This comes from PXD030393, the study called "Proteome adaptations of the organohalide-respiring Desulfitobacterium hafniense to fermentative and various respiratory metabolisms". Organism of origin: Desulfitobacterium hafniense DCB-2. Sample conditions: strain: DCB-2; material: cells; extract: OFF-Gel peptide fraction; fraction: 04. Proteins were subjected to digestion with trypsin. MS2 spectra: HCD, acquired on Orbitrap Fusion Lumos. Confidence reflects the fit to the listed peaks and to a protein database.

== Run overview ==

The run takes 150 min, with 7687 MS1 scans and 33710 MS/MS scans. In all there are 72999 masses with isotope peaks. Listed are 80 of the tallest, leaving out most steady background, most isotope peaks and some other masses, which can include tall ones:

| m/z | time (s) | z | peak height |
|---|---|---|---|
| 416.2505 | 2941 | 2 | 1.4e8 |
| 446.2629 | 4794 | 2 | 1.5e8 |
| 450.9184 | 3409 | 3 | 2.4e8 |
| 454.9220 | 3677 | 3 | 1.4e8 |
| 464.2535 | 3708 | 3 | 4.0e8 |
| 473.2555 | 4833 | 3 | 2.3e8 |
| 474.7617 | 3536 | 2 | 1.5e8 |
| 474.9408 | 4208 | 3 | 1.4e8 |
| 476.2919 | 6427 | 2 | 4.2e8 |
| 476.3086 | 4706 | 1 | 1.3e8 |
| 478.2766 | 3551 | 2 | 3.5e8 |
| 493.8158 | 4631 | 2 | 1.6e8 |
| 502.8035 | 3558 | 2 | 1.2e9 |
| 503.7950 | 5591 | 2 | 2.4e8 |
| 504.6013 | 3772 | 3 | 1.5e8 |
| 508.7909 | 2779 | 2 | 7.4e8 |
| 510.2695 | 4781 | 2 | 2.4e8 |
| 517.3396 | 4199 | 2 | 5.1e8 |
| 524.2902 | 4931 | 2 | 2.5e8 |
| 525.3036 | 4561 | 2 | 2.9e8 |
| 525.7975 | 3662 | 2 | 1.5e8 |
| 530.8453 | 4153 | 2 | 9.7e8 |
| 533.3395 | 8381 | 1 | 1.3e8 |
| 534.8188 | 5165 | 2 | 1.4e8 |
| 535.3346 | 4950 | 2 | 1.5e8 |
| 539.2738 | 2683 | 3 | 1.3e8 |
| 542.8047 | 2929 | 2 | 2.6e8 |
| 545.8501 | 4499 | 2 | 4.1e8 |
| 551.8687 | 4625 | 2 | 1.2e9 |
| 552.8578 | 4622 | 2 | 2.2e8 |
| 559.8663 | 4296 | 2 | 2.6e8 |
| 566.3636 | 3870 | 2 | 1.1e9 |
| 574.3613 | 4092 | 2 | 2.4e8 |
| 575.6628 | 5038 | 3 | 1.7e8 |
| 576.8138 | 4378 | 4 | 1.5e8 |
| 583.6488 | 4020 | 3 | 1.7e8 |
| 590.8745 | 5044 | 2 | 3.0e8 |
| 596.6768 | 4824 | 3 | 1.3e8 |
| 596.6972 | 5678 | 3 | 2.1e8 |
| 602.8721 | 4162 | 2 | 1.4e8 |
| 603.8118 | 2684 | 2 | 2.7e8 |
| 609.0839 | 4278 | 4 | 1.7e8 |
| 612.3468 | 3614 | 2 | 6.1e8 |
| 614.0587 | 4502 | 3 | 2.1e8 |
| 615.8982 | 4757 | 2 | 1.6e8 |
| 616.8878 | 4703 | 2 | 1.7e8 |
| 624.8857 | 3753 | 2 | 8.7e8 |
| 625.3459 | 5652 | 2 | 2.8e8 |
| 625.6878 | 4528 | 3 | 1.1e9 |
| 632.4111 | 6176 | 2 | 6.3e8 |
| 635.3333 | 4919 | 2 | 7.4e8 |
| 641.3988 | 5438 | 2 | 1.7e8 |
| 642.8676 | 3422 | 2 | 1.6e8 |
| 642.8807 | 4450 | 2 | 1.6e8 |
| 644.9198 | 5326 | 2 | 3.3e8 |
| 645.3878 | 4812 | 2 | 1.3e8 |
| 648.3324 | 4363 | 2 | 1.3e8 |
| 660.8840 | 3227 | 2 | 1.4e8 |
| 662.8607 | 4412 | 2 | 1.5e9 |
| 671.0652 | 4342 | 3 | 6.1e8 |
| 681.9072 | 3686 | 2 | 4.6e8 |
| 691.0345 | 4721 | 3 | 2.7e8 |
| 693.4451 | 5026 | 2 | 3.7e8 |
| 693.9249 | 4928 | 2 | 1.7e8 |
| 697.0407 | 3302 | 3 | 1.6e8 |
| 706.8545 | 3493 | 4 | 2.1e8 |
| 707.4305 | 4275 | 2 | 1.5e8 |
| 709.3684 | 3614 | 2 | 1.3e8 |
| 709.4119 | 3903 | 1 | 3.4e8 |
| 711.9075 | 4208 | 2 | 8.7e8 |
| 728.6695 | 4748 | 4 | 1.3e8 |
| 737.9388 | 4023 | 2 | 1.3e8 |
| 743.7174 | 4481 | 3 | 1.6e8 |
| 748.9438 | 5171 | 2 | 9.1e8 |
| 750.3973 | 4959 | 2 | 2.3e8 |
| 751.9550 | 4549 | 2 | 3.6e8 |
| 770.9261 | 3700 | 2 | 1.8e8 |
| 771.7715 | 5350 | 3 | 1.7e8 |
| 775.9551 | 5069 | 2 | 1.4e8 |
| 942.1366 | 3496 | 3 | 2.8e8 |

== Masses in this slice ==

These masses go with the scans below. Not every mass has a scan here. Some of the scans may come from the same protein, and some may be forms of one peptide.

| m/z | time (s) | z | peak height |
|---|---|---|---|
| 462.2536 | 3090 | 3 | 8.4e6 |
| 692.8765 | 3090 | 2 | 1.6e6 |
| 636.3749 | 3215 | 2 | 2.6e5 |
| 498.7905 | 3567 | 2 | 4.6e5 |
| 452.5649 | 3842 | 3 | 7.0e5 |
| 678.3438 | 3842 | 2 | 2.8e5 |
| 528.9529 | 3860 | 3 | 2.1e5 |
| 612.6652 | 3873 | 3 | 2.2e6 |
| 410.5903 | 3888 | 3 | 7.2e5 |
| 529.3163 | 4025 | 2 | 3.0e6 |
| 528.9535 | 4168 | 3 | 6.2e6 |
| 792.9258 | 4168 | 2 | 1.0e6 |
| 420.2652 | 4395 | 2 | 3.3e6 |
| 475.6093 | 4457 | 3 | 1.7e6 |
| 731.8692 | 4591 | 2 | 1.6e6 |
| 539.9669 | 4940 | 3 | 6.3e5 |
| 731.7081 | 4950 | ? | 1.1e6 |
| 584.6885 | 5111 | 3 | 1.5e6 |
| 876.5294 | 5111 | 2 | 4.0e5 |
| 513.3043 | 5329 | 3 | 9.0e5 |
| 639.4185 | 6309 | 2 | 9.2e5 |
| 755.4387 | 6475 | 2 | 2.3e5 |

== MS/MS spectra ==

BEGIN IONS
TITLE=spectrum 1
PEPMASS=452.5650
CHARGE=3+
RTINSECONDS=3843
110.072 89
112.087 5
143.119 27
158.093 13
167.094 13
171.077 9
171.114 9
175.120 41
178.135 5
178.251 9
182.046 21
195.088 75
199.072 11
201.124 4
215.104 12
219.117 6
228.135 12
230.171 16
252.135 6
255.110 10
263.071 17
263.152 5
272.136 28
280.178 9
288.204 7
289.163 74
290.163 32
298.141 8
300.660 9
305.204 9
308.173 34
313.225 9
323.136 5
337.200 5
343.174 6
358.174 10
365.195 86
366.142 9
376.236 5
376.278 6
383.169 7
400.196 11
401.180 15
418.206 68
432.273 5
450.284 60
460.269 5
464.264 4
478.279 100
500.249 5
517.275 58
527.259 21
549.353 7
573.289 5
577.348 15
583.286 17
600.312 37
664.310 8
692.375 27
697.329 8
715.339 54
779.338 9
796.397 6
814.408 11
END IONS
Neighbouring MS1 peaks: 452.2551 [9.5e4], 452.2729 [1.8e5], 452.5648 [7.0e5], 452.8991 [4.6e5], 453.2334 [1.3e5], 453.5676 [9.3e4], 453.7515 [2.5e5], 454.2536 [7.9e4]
Peak annotations:
Imm-H: 110.072
Imm-R-NH3: 112.087
int GI-CO: 143.119
y1-NH3: 158.093
a2: 167.094
int GI: 171.114
y1: 175.120
b2: 195.088
int VD: 215.104
int GIG: 228.135
int DM[Oxidation]: 263.071
y2-NH3: 272.136
a3: 280.178
y2: 289.163
b3-H2O: 290.163
b3: 308.173
a4: 337.200
b4: 365.195
y3-H2O: 400.196
y3-NH3: 401.180
y3: 418.206
a5: 450.284
b5-H2O: 460.269
b5: 478.279
y4-NH3: 500.249
y4: 517.275
a6: 549.353
b6: 577.348
y5-CH4SO: 600.312
y5: 664.310
b7: 692.375
y6-CH4SO: 715.339
y6: 779.338
y7-CH4SO: 814.408
Candidate: HGIGIVDM[Oxidation]VENR (0.99)

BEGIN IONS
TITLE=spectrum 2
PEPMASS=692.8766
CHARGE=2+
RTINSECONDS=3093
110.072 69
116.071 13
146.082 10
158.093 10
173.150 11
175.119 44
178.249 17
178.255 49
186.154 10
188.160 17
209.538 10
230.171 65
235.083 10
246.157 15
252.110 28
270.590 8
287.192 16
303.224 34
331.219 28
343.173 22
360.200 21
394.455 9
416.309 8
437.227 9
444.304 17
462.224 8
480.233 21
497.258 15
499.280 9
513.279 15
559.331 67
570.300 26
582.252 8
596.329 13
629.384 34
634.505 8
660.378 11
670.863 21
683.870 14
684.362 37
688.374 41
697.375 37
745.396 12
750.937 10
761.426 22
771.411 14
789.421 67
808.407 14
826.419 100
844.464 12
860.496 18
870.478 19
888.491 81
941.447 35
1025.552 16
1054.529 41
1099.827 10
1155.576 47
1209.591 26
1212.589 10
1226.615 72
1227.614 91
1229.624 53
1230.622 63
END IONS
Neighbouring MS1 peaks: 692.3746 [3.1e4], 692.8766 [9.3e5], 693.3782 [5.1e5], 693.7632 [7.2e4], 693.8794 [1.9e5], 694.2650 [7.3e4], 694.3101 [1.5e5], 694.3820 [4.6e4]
Peak annotations:
Imm-H: 110.072
y1-NH3: 158.093
y1: 175.119
intact tag: 230.171
y2: 246.157
int HN: 252.110
a1: 303.224
b1: 331.219
y3-NH3: 343.173
y3: 360.200
a2: 416.309
b2: 444.304
y8-H2O²⁺: 462.224
y4-NH3: 480.233
y4: 497.258
b7²⁺: 513.279
b3: 559.331
b8²⁺: 570.300
y5: 596.329
a4: 660.378
precursor-H2O²⁺: 683.870
precursor-NH3²⁺: 684.362
b4: 688.374
y6: 697.375
a5: 761.426
b5-H2O: 771.411
b5: 789.421
y7-H2O: 808.407
y7: 826.419
a6: 860.496
b6-H2O: 870.478
b6: 888.491
y8: 941.447
b7: 1025.552
y9: 1054.529
Candidate: [TMT6plex]-TIDETVHNAR (0.99)

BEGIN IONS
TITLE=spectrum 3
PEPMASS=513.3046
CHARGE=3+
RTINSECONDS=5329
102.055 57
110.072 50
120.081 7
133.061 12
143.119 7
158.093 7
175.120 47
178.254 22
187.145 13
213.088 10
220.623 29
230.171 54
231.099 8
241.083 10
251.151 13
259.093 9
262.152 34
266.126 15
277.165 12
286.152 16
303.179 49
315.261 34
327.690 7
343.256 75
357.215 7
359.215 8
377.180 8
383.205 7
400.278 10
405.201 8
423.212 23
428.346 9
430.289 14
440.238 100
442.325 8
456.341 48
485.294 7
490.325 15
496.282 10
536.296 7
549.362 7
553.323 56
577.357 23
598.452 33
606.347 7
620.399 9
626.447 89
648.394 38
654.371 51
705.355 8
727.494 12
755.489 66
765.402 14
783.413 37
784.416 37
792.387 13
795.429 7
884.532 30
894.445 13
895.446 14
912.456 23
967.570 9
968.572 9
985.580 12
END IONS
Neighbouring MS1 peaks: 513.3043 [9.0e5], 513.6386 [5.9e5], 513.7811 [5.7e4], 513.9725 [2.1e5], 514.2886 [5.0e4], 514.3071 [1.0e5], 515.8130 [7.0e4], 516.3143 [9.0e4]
Peak annotations:
Imm-E: 102.055
Imm-H: 110.072
y1-NH3: 158.093
y1: 175.120
int ET-H2O: 213.088
y3²⁺: 220.623
intact tag: 230.171
int ET: 231.099
int EE-H2O: 241.083
int LH: 251.151
int EE: 259.093
int HQ: 266.126
y4²⁺: 277.165
y2-NH3: 286.152
y2: 303.179
a1: 315.261
y5²⁺: 327.690
b1: 343.256
y6-H2O²⁺: 383.205
y3-NH3: 423.212
a2: 428.346
y3: 440.238
b2: 456.341
y4-NH3: 536.296
y4: 553.323
a4: 598.452
b4: 626.447
y5: 654.371
a5: 727.494
b5: 755.489
y6-H2O: 765.402
y6: 783.413
y6+i: 784.416
b6: 884.532
y7-H2O: 894.445
y7-H2O+i: 895.446
y7: 912.456
b7-H2O: 967.570
b7-H2O+i: 968.572
b7: 985.580
Candidate: [TMT6plex]-LLGLEETLHQR (0.99)

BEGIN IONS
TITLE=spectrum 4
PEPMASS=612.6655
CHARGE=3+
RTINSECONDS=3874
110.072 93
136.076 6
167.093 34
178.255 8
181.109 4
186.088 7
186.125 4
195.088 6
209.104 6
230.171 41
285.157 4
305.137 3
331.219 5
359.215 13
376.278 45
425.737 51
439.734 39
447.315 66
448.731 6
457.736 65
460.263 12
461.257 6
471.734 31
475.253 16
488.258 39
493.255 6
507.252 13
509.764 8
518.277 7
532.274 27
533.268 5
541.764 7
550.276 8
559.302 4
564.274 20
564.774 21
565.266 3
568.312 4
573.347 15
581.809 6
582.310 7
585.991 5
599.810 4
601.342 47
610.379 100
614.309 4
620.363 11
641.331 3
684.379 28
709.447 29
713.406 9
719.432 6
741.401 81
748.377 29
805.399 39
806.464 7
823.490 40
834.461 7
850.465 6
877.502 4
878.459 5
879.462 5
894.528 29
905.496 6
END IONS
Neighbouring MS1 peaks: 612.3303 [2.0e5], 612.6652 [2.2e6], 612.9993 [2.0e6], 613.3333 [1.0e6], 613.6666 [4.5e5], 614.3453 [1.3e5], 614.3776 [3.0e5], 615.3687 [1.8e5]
Peak annotations:
Imm-H: 110.072
Imm-Y: 136.076
int GH-CO: 167.093
int HA-CO: 181.109
int AN: 186.088
int GH: 195.088
int HA: 209.104
intact tag: 230.171
int ANV: 285.157
a1: 331.219
b1: 359.215
y1: 376.278
y2: 447.315
a2: 460.263
b6²⁺: 471.734
b2: 488.258
b7²⁺: 507.252
b8²⁺: 564.274
b8²⁺+i: 564.774
a3: 573.347
b3: 601.342
y3: 610.379
b4-CH4SO: 684.379
y4: 709.447
b5-CH4SO: 741.401
b4: 748.377
b5: 805.399
y5-NH3: 806.464
y5: 823.490
y6-NH3: 877.502
b6-CH4SO: 878.459
b6-CH4SO+i: 879.462
y6: 894.528
Candidate: [TMT6plex]-EELM[Oxidation]GHANVYAK[TMT6plex] (0.99)

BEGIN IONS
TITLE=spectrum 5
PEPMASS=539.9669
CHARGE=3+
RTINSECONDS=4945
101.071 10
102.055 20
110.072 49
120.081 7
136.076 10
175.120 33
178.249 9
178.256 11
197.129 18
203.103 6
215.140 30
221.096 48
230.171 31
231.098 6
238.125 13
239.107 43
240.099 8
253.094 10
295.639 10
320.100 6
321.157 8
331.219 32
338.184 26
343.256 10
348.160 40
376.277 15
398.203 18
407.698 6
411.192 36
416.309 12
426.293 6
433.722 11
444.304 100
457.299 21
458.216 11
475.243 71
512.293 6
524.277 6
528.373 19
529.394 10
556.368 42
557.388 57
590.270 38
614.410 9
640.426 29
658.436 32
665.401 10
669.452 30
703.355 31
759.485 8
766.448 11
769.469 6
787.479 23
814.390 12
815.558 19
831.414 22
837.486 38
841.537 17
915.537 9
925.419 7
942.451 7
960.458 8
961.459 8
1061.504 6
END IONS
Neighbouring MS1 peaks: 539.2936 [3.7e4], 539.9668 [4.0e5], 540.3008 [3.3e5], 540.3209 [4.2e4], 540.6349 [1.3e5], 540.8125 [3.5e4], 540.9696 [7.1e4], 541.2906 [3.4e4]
Peak annotations:
Imm-Q: 101.071
Imm-E: 102.055
Imm-H: 110.072
Imm-Y: 136.076
y1: 175.120
int LT-H2O: 197.129
int TE-CO: 203.103
int LT: 215.140
intact tag: 230.171
int TE: 231.098
y3²⁺: 238.125
int DH: 253.094
y4²⁺: 295.639
y2-NH3: 321.157
b1: 331.219
y2: 338.184
y6-NH3²⁺: 407.698
a2: 416.309
b2-H2O: 426.293
b2: 444.304
y3-NH3: 458.216
y3: 475.243
a3: 529.394
b3: 557.388
y4: 590.270
b4-H2O: 640.426
b4: 658.436
y5: 703.355
a5: 759.485
b5-H2O: 769.469
b5: 787.479
y6-NH3: 814.390
y6: 831.414
b6: 915.537
y7-H2O: 942.451
y7: 960.458
y7+i: 961.459
y8: 1061.504
Candidate: [TMT6plex]-TLLTEQLDHYR (0.99)

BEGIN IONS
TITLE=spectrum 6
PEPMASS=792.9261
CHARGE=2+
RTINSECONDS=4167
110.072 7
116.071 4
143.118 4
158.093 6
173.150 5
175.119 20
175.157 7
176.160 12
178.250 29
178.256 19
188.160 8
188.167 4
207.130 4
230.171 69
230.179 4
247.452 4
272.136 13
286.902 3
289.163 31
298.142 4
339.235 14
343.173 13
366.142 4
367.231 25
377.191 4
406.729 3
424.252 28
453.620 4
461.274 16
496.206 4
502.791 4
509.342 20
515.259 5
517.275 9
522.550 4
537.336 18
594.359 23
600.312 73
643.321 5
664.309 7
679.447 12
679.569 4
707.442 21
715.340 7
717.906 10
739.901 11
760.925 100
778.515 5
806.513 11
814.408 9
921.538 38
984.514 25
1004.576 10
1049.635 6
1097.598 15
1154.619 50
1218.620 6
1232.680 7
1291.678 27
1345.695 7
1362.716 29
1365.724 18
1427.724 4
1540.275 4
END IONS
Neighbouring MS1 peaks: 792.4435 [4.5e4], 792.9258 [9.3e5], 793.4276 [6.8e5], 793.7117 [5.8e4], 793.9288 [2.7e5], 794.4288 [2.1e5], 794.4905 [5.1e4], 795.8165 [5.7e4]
Compared with scan 1, the neutral mass is about 229.16 Da heavier. Recurring here: that scan's y1, y2, y4 and y5. Moved by the same mass: that scan's b2 to 424.252, b3 to 537.336, b4 to 594.359, b5 to 707.442, b6 to 806.513.
Peak annotations:
Imm-H: 110.072
y1-NH3: 158.093
y1: 175.119
intact tag: 230.171
y2-NH3: 272.136
y2: 289.163
a1: 339.235
b1: 367.231
b2: 424.252
b7²⁺: 461.274
a3: 509.342
y4: 517.275
b3: 537.336
b4: 594.359
y5-CH4SO: 600.312
y5: 664.309
a5: 679.447
b5: 707.442
y6-CH4SO: 715.340
precursor-CH4SO²⁺: 760.925
a6: 778.515
b6: 806.513
y7-CH4SO: 814.408
b7: 921.538
y9-CH4SO: 984.514
b8-CH4SO: 1004.576
y10-CH4SO: 1097.598
y11-CH4SO: 1154.619
y11: 1218.620
Candidate: [TMT6plex]-HGIGIVDM[Oxidation]VENR (0.99)

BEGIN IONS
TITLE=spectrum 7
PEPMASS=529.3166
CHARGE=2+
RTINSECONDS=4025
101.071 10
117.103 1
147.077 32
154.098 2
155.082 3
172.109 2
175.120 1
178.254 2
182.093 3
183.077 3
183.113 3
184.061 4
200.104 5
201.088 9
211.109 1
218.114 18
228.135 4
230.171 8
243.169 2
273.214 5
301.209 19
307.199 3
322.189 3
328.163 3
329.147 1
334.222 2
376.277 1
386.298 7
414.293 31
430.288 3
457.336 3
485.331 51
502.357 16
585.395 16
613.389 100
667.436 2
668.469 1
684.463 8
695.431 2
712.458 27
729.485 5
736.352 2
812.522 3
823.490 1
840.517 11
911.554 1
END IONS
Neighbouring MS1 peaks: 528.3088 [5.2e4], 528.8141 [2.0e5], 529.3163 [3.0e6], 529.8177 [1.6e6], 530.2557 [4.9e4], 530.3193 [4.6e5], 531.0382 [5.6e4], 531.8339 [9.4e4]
Peak annotations:
Imm-Q: 101.071
y1: 147.077
y2-H2O: 200.104
y2-NH3: 201.088
y2: 218.114
int QV: 228.135
intact tag: 230.171
a1: 273.214
b1: 301.209
y3-H2O: 328.163
y3-NH3: 329.147
a2: 386.298
b2: 414.293
a3: 457.336
b3: 485.331
a4: 585.395
b4: 613.389
a5: 684.463
b5-NH3: 695.431
b5: 712.458
a6: 812.522
b6-NH3: 823.490
b6: 840.517
b7: 911.554
Candidate: [TMT6plex]-AIAQVQAQ (0.99)

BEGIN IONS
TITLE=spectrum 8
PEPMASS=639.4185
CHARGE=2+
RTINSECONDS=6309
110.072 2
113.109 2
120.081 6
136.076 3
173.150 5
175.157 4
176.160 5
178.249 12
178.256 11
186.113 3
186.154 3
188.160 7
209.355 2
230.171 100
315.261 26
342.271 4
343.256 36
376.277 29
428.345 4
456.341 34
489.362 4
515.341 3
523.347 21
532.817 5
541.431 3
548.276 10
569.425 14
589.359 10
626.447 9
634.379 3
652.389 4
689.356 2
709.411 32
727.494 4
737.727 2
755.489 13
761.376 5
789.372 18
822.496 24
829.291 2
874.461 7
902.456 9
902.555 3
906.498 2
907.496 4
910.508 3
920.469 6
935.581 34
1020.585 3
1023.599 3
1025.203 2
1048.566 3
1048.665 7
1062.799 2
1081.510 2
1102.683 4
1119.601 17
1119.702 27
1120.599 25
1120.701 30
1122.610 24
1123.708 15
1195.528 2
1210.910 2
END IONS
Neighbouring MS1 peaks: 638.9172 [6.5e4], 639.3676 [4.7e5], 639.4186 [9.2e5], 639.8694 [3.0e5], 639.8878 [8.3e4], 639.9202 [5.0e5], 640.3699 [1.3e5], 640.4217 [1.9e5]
Peak annotations:
Imm-F: 120.081
intact tag: 230.171
a1: 315.261
b1: 343.256
y1: 376.277
a2: 428.345
b2: 456.341
y2: 523.347
a3: 541.431
b3: 569.425
b4: 626.447
y3-H2O: 634.379
y3: 652.389
y4: 709.411
a5: 727.494
b5: 755.489
y5: 822.496
b6: 902.555
y6: 935.581
Candidate: [TMT6plex]-ILLGEFK[TMT6plex] (0.99)

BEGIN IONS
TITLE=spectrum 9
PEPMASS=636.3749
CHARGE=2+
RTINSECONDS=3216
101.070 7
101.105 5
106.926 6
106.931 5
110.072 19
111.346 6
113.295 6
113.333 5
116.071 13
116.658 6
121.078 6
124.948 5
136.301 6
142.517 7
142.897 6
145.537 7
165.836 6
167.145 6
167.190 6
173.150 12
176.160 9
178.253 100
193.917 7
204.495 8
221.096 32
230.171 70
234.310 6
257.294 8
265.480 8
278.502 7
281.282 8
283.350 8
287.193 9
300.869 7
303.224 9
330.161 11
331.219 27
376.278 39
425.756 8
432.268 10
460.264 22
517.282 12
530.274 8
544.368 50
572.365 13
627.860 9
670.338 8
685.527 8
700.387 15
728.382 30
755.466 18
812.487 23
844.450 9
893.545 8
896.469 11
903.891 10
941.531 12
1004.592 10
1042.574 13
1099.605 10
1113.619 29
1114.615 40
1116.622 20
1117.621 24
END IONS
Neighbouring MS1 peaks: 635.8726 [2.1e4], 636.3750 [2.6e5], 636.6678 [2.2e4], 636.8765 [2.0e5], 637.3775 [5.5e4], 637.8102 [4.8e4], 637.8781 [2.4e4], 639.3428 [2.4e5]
Peak annotations:
intact tag: 230.171
a1: 303.224
b1: 331.219
y1: 376.278
a2: 432.268
b2: 460.264
b3: 517.282
y3: 544.368
precursor-NH3²⁺: 627.860
a5: 700.387
b5: 728.382
y5: 755.466
y6: 812.487
b7: 896.469
y7: 941.531
Candidate: [TMT6plex]-TEGPNPAK[TMT6plex] (0.95)

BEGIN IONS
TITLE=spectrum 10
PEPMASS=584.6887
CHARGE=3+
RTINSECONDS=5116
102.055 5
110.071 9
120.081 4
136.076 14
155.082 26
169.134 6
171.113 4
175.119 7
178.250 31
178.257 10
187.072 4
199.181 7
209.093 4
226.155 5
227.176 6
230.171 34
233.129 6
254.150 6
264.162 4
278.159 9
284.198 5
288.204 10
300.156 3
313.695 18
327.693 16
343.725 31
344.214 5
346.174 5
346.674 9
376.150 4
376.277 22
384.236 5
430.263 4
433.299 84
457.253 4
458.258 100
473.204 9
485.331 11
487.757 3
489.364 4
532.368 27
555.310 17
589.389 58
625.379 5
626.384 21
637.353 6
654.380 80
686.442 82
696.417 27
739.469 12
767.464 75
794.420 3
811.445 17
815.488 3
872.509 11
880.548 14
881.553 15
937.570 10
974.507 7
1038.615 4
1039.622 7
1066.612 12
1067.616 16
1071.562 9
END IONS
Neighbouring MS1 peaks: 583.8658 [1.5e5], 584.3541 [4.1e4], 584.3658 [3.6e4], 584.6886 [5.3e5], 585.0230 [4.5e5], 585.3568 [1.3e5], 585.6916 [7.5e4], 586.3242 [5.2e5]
Peak annotations:
Imm-E: 102.055
int PG: 155.082
int IG: 171.113
int GE: 187.072
int LI-CO: 199.181
int LI: 227.176
intact tag: 230.171
int PGV: 254.150
int LIG: 284.198
int IGE: 300.156
y5²⁺: 343.725
b1: 344.214
y1: 376.277
a2: 430.263
y2: 433.299
b2: 458.258
y3: 532.368
b3: 555.310
y4: 589.389
a4: 626.384
b4-NH3: 637.353
b4: 654.380
y5: 686.442
y12-NH3²⁺: 696.417
a5: 739.469
b5: 767.464
y6: 815.488
y7: 872.509
b6: 880.548
b6+i: 881.553
b7: 937.570
a8: 1038.615
b8: 1066.612
Candidate: [TMT6plex]-NNPVLIGEPGVGK[TMT6plex] (0.99)

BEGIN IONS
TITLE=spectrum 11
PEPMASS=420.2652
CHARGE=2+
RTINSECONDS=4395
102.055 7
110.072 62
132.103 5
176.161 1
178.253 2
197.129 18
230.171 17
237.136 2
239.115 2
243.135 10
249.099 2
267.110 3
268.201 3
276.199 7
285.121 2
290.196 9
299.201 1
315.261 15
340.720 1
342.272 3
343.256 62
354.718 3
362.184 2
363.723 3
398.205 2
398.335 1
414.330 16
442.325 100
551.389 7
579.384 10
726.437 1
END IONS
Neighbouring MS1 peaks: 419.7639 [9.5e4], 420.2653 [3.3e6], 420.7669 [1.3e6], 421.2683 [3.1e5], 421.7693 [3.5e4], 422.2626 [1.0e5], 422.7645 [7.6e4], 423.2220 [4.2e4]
Peak annotations: -
Candidate: no reliable match

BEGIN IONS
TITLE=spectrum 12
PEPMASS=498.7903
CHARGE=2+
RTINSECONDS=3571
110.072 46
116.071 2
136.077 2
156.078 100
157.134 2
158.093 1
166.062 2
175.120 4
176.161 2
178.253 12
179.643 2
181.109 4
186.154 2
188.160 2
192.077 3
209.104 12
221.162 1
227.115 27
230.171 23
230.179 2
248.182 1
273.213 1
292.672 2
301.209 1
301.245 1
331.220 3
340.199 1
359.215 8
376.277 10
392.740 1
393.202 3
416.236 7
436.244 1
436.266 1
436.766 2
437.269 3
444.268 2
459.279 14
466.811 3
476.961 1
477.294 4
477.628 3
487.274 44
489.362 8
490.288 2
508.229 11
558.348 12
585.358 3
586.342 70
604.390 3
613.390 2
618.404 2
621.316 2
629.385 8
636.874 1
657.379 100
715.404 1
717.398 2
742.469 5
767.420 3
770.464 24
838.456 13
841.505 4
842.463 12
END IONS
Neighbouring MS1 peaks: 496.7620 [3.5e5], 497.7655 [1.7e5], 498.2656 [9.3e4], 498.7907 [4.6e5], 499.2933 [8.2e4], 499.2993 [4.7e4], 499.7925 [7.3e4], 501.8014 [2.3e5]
Peak annotations:
Imm-H: 110.072
y1: 156.078
y2-H2O: 209.104
y2: 227.115
intact tag: 230.171
a1: 331.220
y3: 340.199
b1: 359.215
b2: 416.236
a3: 459.279
b3: 487.274
a4: 558.348
b4: 586.342
a5: 629.385
b5: 657.379
a6: 742.469
b6: 770.464
b7: 841.505
Candidate: [TMT6plex]-EGAVAIAH (0.99)

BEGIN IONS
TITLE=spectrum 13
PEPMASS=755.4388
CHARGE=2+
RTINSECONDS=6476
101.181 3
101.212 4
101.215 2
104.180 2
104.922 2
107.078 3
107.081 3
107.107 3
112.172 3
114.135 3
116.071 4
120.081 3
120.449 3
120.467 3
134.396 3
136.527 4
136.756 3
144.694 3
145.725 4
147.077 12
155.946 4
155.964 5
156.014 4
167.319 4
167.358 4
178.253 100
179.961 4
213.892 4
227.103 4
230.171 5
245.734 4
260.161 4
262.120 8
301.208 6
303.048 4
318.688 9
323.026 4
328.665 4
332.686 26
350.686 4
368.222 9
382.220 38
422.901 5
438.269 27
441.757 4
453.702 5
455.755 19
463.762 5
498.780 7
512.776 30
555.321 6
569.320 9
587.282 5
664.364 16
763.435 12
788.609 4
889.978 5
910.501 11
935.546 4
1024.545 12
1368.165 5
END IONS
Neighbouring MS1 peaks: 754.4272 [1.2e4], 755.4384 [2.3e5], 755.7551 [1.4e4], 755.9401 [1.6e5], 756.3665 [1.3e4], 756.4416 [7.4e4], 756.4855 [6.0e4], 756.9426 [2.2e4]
Peak annotations:
Imm-F: 120.081
y1: 147.077
intact tag: 230.171
y2: 260.161
b1: 301.208
b5²⁺: 382.220
b2: 438.269
b6²⁺: 455.755
b7²⁺: 512.776
b8²⁺: 569.320
int PEVFN: 587.282
b4: 664.364
b5: 763.435
b6: 910.501
b7: 1024.545
Candidate: [TMT6plex]-AHPEVFNILLQ (0.99)

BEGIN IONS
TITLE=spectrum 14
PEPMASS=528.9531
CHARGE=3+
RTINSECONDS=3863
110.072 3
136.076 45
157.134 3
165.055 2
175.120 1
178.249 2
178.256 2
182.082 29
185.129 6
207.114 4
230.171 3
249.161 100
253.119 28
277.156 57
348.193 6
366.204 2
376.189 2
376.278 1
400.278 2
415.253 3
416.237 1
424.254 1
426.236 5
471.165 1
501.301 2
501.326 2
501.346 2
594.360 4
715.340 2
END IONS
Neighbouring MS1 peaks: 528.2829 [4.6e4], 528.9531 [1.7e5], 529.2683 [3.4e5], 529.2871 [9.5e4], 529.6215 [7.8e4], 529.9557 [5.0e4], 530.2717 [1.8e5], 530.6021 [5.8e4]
Same neutral mass as scan 6, at another charge, but 5 min earlier. Shared peaks include that scan's b2, b4 and y1.
Peak annotations:
Imm-H: 110.072
y1: 175.120
intact tag: 230.171
b2: 424.254
b4: 594.360
y6-CH4SO: 715.340
Candidate: [TMT6plex]-HGIGIVDM[Oxidation]VENR (0.90)

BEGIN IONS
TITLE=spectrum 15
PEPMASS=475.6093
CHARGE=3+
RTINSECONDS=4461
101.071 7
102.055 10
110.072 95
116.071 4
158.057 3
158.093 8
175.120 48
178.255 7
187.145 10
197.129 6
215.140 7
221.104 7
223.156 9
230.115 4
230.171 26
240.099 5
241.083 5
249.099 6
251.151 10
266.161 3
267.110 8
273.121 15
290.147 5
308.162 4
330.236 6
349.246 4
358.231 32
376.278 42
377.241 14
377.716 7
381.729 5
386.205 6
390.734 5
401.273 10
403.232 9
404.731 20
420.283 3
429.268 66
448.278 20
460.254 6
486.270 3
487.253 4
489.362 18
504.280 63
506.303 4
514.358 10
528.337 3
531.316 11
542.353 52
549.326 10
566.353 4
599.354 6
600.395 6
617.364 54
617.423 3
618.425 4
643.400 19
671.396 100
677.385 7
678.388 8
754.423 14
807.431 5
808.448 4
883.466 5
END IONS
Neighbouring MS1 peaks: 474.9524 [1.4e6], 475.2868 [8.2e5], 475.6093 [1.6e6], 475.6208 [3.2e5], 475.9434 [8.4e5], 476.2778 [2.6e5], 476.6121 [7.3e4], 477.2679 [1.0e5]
Peak annotations:
Imm-Q: 101.071
Imm-E: 102.055
Imm-H: 110.072
y1-NH3: 158.093
y1: 175.120
int LT-CO: 187.145
int LT-H2O: 197.129
int LT: 215.140
int HL-CO: 223.156
intact tag: 230.171
int EH-H2O: 249.099
int HL: 251.151
int EH: 267.110
y2-NH3: 273.121
y2: 290.147
a1: 330.236
b1: 358.231
y6²⁺: 377.716
y3-NH3: 386.205
a2: 401.273
y3: 403.232
b5²⁺: 404.731
b2: 429.268
y4-H2O: 486.270
y4-NH3: 487.253
y4: 504.280
a3: 514.358
b3: 542.353
y5-H2O: 599.354
y5: 617.364
a4: 643.400
b4: 671.396
y6: 754.423
b5: 808.448
y7: 883.466
Candidate: [TMT6plex]-QALEHLTLDR (0.99)

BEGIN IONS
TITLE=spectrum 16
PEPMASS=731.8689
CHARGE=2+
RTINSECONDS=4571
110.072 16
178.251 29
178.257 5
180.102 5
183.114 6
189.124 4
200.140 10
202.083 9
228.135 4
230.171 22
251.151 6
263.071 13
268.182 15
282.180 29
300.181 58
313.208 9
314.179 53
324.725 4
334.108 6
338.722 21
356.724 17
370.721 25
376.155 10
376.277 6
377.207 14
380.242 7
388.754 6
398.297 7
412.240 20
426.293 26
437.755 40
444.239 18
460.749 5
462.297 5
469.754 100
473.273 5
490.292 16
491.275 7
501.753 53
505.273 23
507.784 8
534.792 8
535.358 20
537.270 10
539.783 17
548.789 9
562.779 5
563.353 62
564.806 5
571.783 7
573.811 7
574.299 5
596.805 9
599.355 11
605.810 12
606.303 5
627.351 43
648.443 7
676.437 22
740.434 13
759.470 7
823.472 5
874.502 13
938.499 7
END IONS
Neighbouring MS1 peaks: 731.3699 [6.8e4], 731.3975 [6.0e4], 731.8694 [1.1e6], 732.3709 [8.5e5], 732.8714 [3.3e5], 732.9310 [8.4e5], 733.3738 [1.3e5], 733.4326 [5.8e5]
Peak annotations:
Imm-H: 110.072
y2: 189.124
intact tag: 230.171
int M[Oxidation]DA: 334.108
int LM[Oxidation]D: 376.155
b1: 377.207
b2-CH4SO: 426.293
b5²⁺: 444.239
a2: 462.297
b2: 490.292
b6²⁺: 501.753
b7²⁺: 537.270
b3-CH4SO: 563.353
b8-H2O²⁺: 571.783
a3: 599.355
b3: 627.351
b4-CH4SO: 676.437
b4: 740.434
b5-CH4SO: 823.472
b6-CH4SO: 938.499
Candidate: [TMT6plex]-M[Oxidation]LHLM[Oxidation]DASNLG (0.90)

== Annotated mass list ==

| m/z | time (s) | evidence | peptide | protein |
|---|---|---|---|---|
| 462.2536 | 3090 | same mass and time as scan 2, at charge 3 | [TMT6plex]-TIDETVHNAR | Cupin 2 conserved barrel domain protein (B8FWW6) |
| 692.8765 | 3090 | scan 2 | [TMT6plex]-TIDETVHNAR | Cupin 2 conserved barrel domain protein (B8FWW6) |
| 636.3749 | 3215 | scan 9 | [TMT6plex]-TEGPNPAK[TMT6plex] | Peptidase U62 modulator of DNA gyrase (B8FT81) |
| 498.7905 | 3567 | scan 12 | [TMT6plex]-EGAVAIAH | argG |
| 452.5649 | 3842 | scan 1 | HGIGIVDM[Oxidation]VENR | argG |
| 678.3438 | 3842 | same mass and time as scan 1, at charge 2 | HGIGIVDM[Oxidation]VENR | argG |
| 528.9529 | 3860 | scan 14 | [TMT6plex]-HGIGIVDM[Oxidation]VENR | argG |
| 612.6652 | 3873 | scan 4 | [TMT6plex]-EELM[Oxidation]GHANVYAK[TMT6plex] | Cupin 2 conserved barrel domain protein (B8FWW6) |
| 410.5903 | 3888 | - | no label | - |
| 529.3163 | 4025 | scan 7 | [TMT6plex]-AIAQVQAQ | atpF |
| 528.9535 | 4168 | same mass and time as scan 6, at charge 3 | [TMT6plex]-HGIGIVDM[Oxidation]VENR | argG |
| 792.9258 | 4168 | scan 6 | [TMT6plex]-HGIGIVDM[Oxidation]VENR | argG |
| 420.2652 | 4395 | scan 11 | no label | - |
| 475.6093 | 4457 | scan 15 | [TMT6plex]-QALEHLTLDR | argG |
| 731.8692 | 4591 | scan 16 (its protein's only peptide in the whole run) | [TMT6plex]-M[Oxidation]LHLM[Oxidation]DASNLG | Transcriptional regulator, CdaR (B8G125) (rests on one peptide) |
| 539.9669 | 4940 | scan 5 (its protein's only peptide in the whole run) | [TMT6plex]-TLLTEQLDHYR | Signal transduction histidine kinase regulating citrate/malate metabolism (B8FUS0) (rests on one peptide) |
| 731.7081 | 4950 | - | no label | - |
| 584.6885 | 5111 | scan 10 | [TMT6plex]-NNPVLIGEPGVGK[TMT6plex] | ATPase AAA-2 domain protein (B8G1T3) |
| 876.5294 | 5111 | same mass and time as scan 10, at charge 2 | [TMT6plex]-NNPVLIGEPGVGK[TMT6plex] | ATPase AAA-2 domain protein (B8G1T3) |
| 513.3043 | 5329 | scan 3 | [TMT6plex]-LLGLEETLHQR | ATPase AAA-2 domain protein (B8G1T3) |
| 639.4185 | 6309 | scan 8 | [TMT6plex]-ILLGEFK[TMT6plex] | ATPase AAA-2 domain protein (B8G1T3) |
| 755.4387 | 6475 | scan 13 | [TMT6plex]-AHPEVFNILLQ | ATPase AAA-2 domain protein (B8G1T3) |

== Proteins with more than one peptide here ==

- Scans 1, 6, 12, 14 and 15: 3 peptides of Argininosuccinate synthase (argG, B8FWX2). These scans cover residues 107-114, 250-261 and 284-293 of its 401 residues.
- Scans 2 and 4: 2 peptides of Cupin 2 conserved barrel domain protein (Dhaf_0788, B8FWW6). These scans cover residues 5-14 and 29-40 of its 114 residues.
- Scans 3, 8, 10 and 13: 4 peptides of ATPase AAA-2 domain protein (Dhaf_0389, B8G1T3). These scans cover residues 210-222, 507-517, 630-640 and 789-795 of its 826 residues.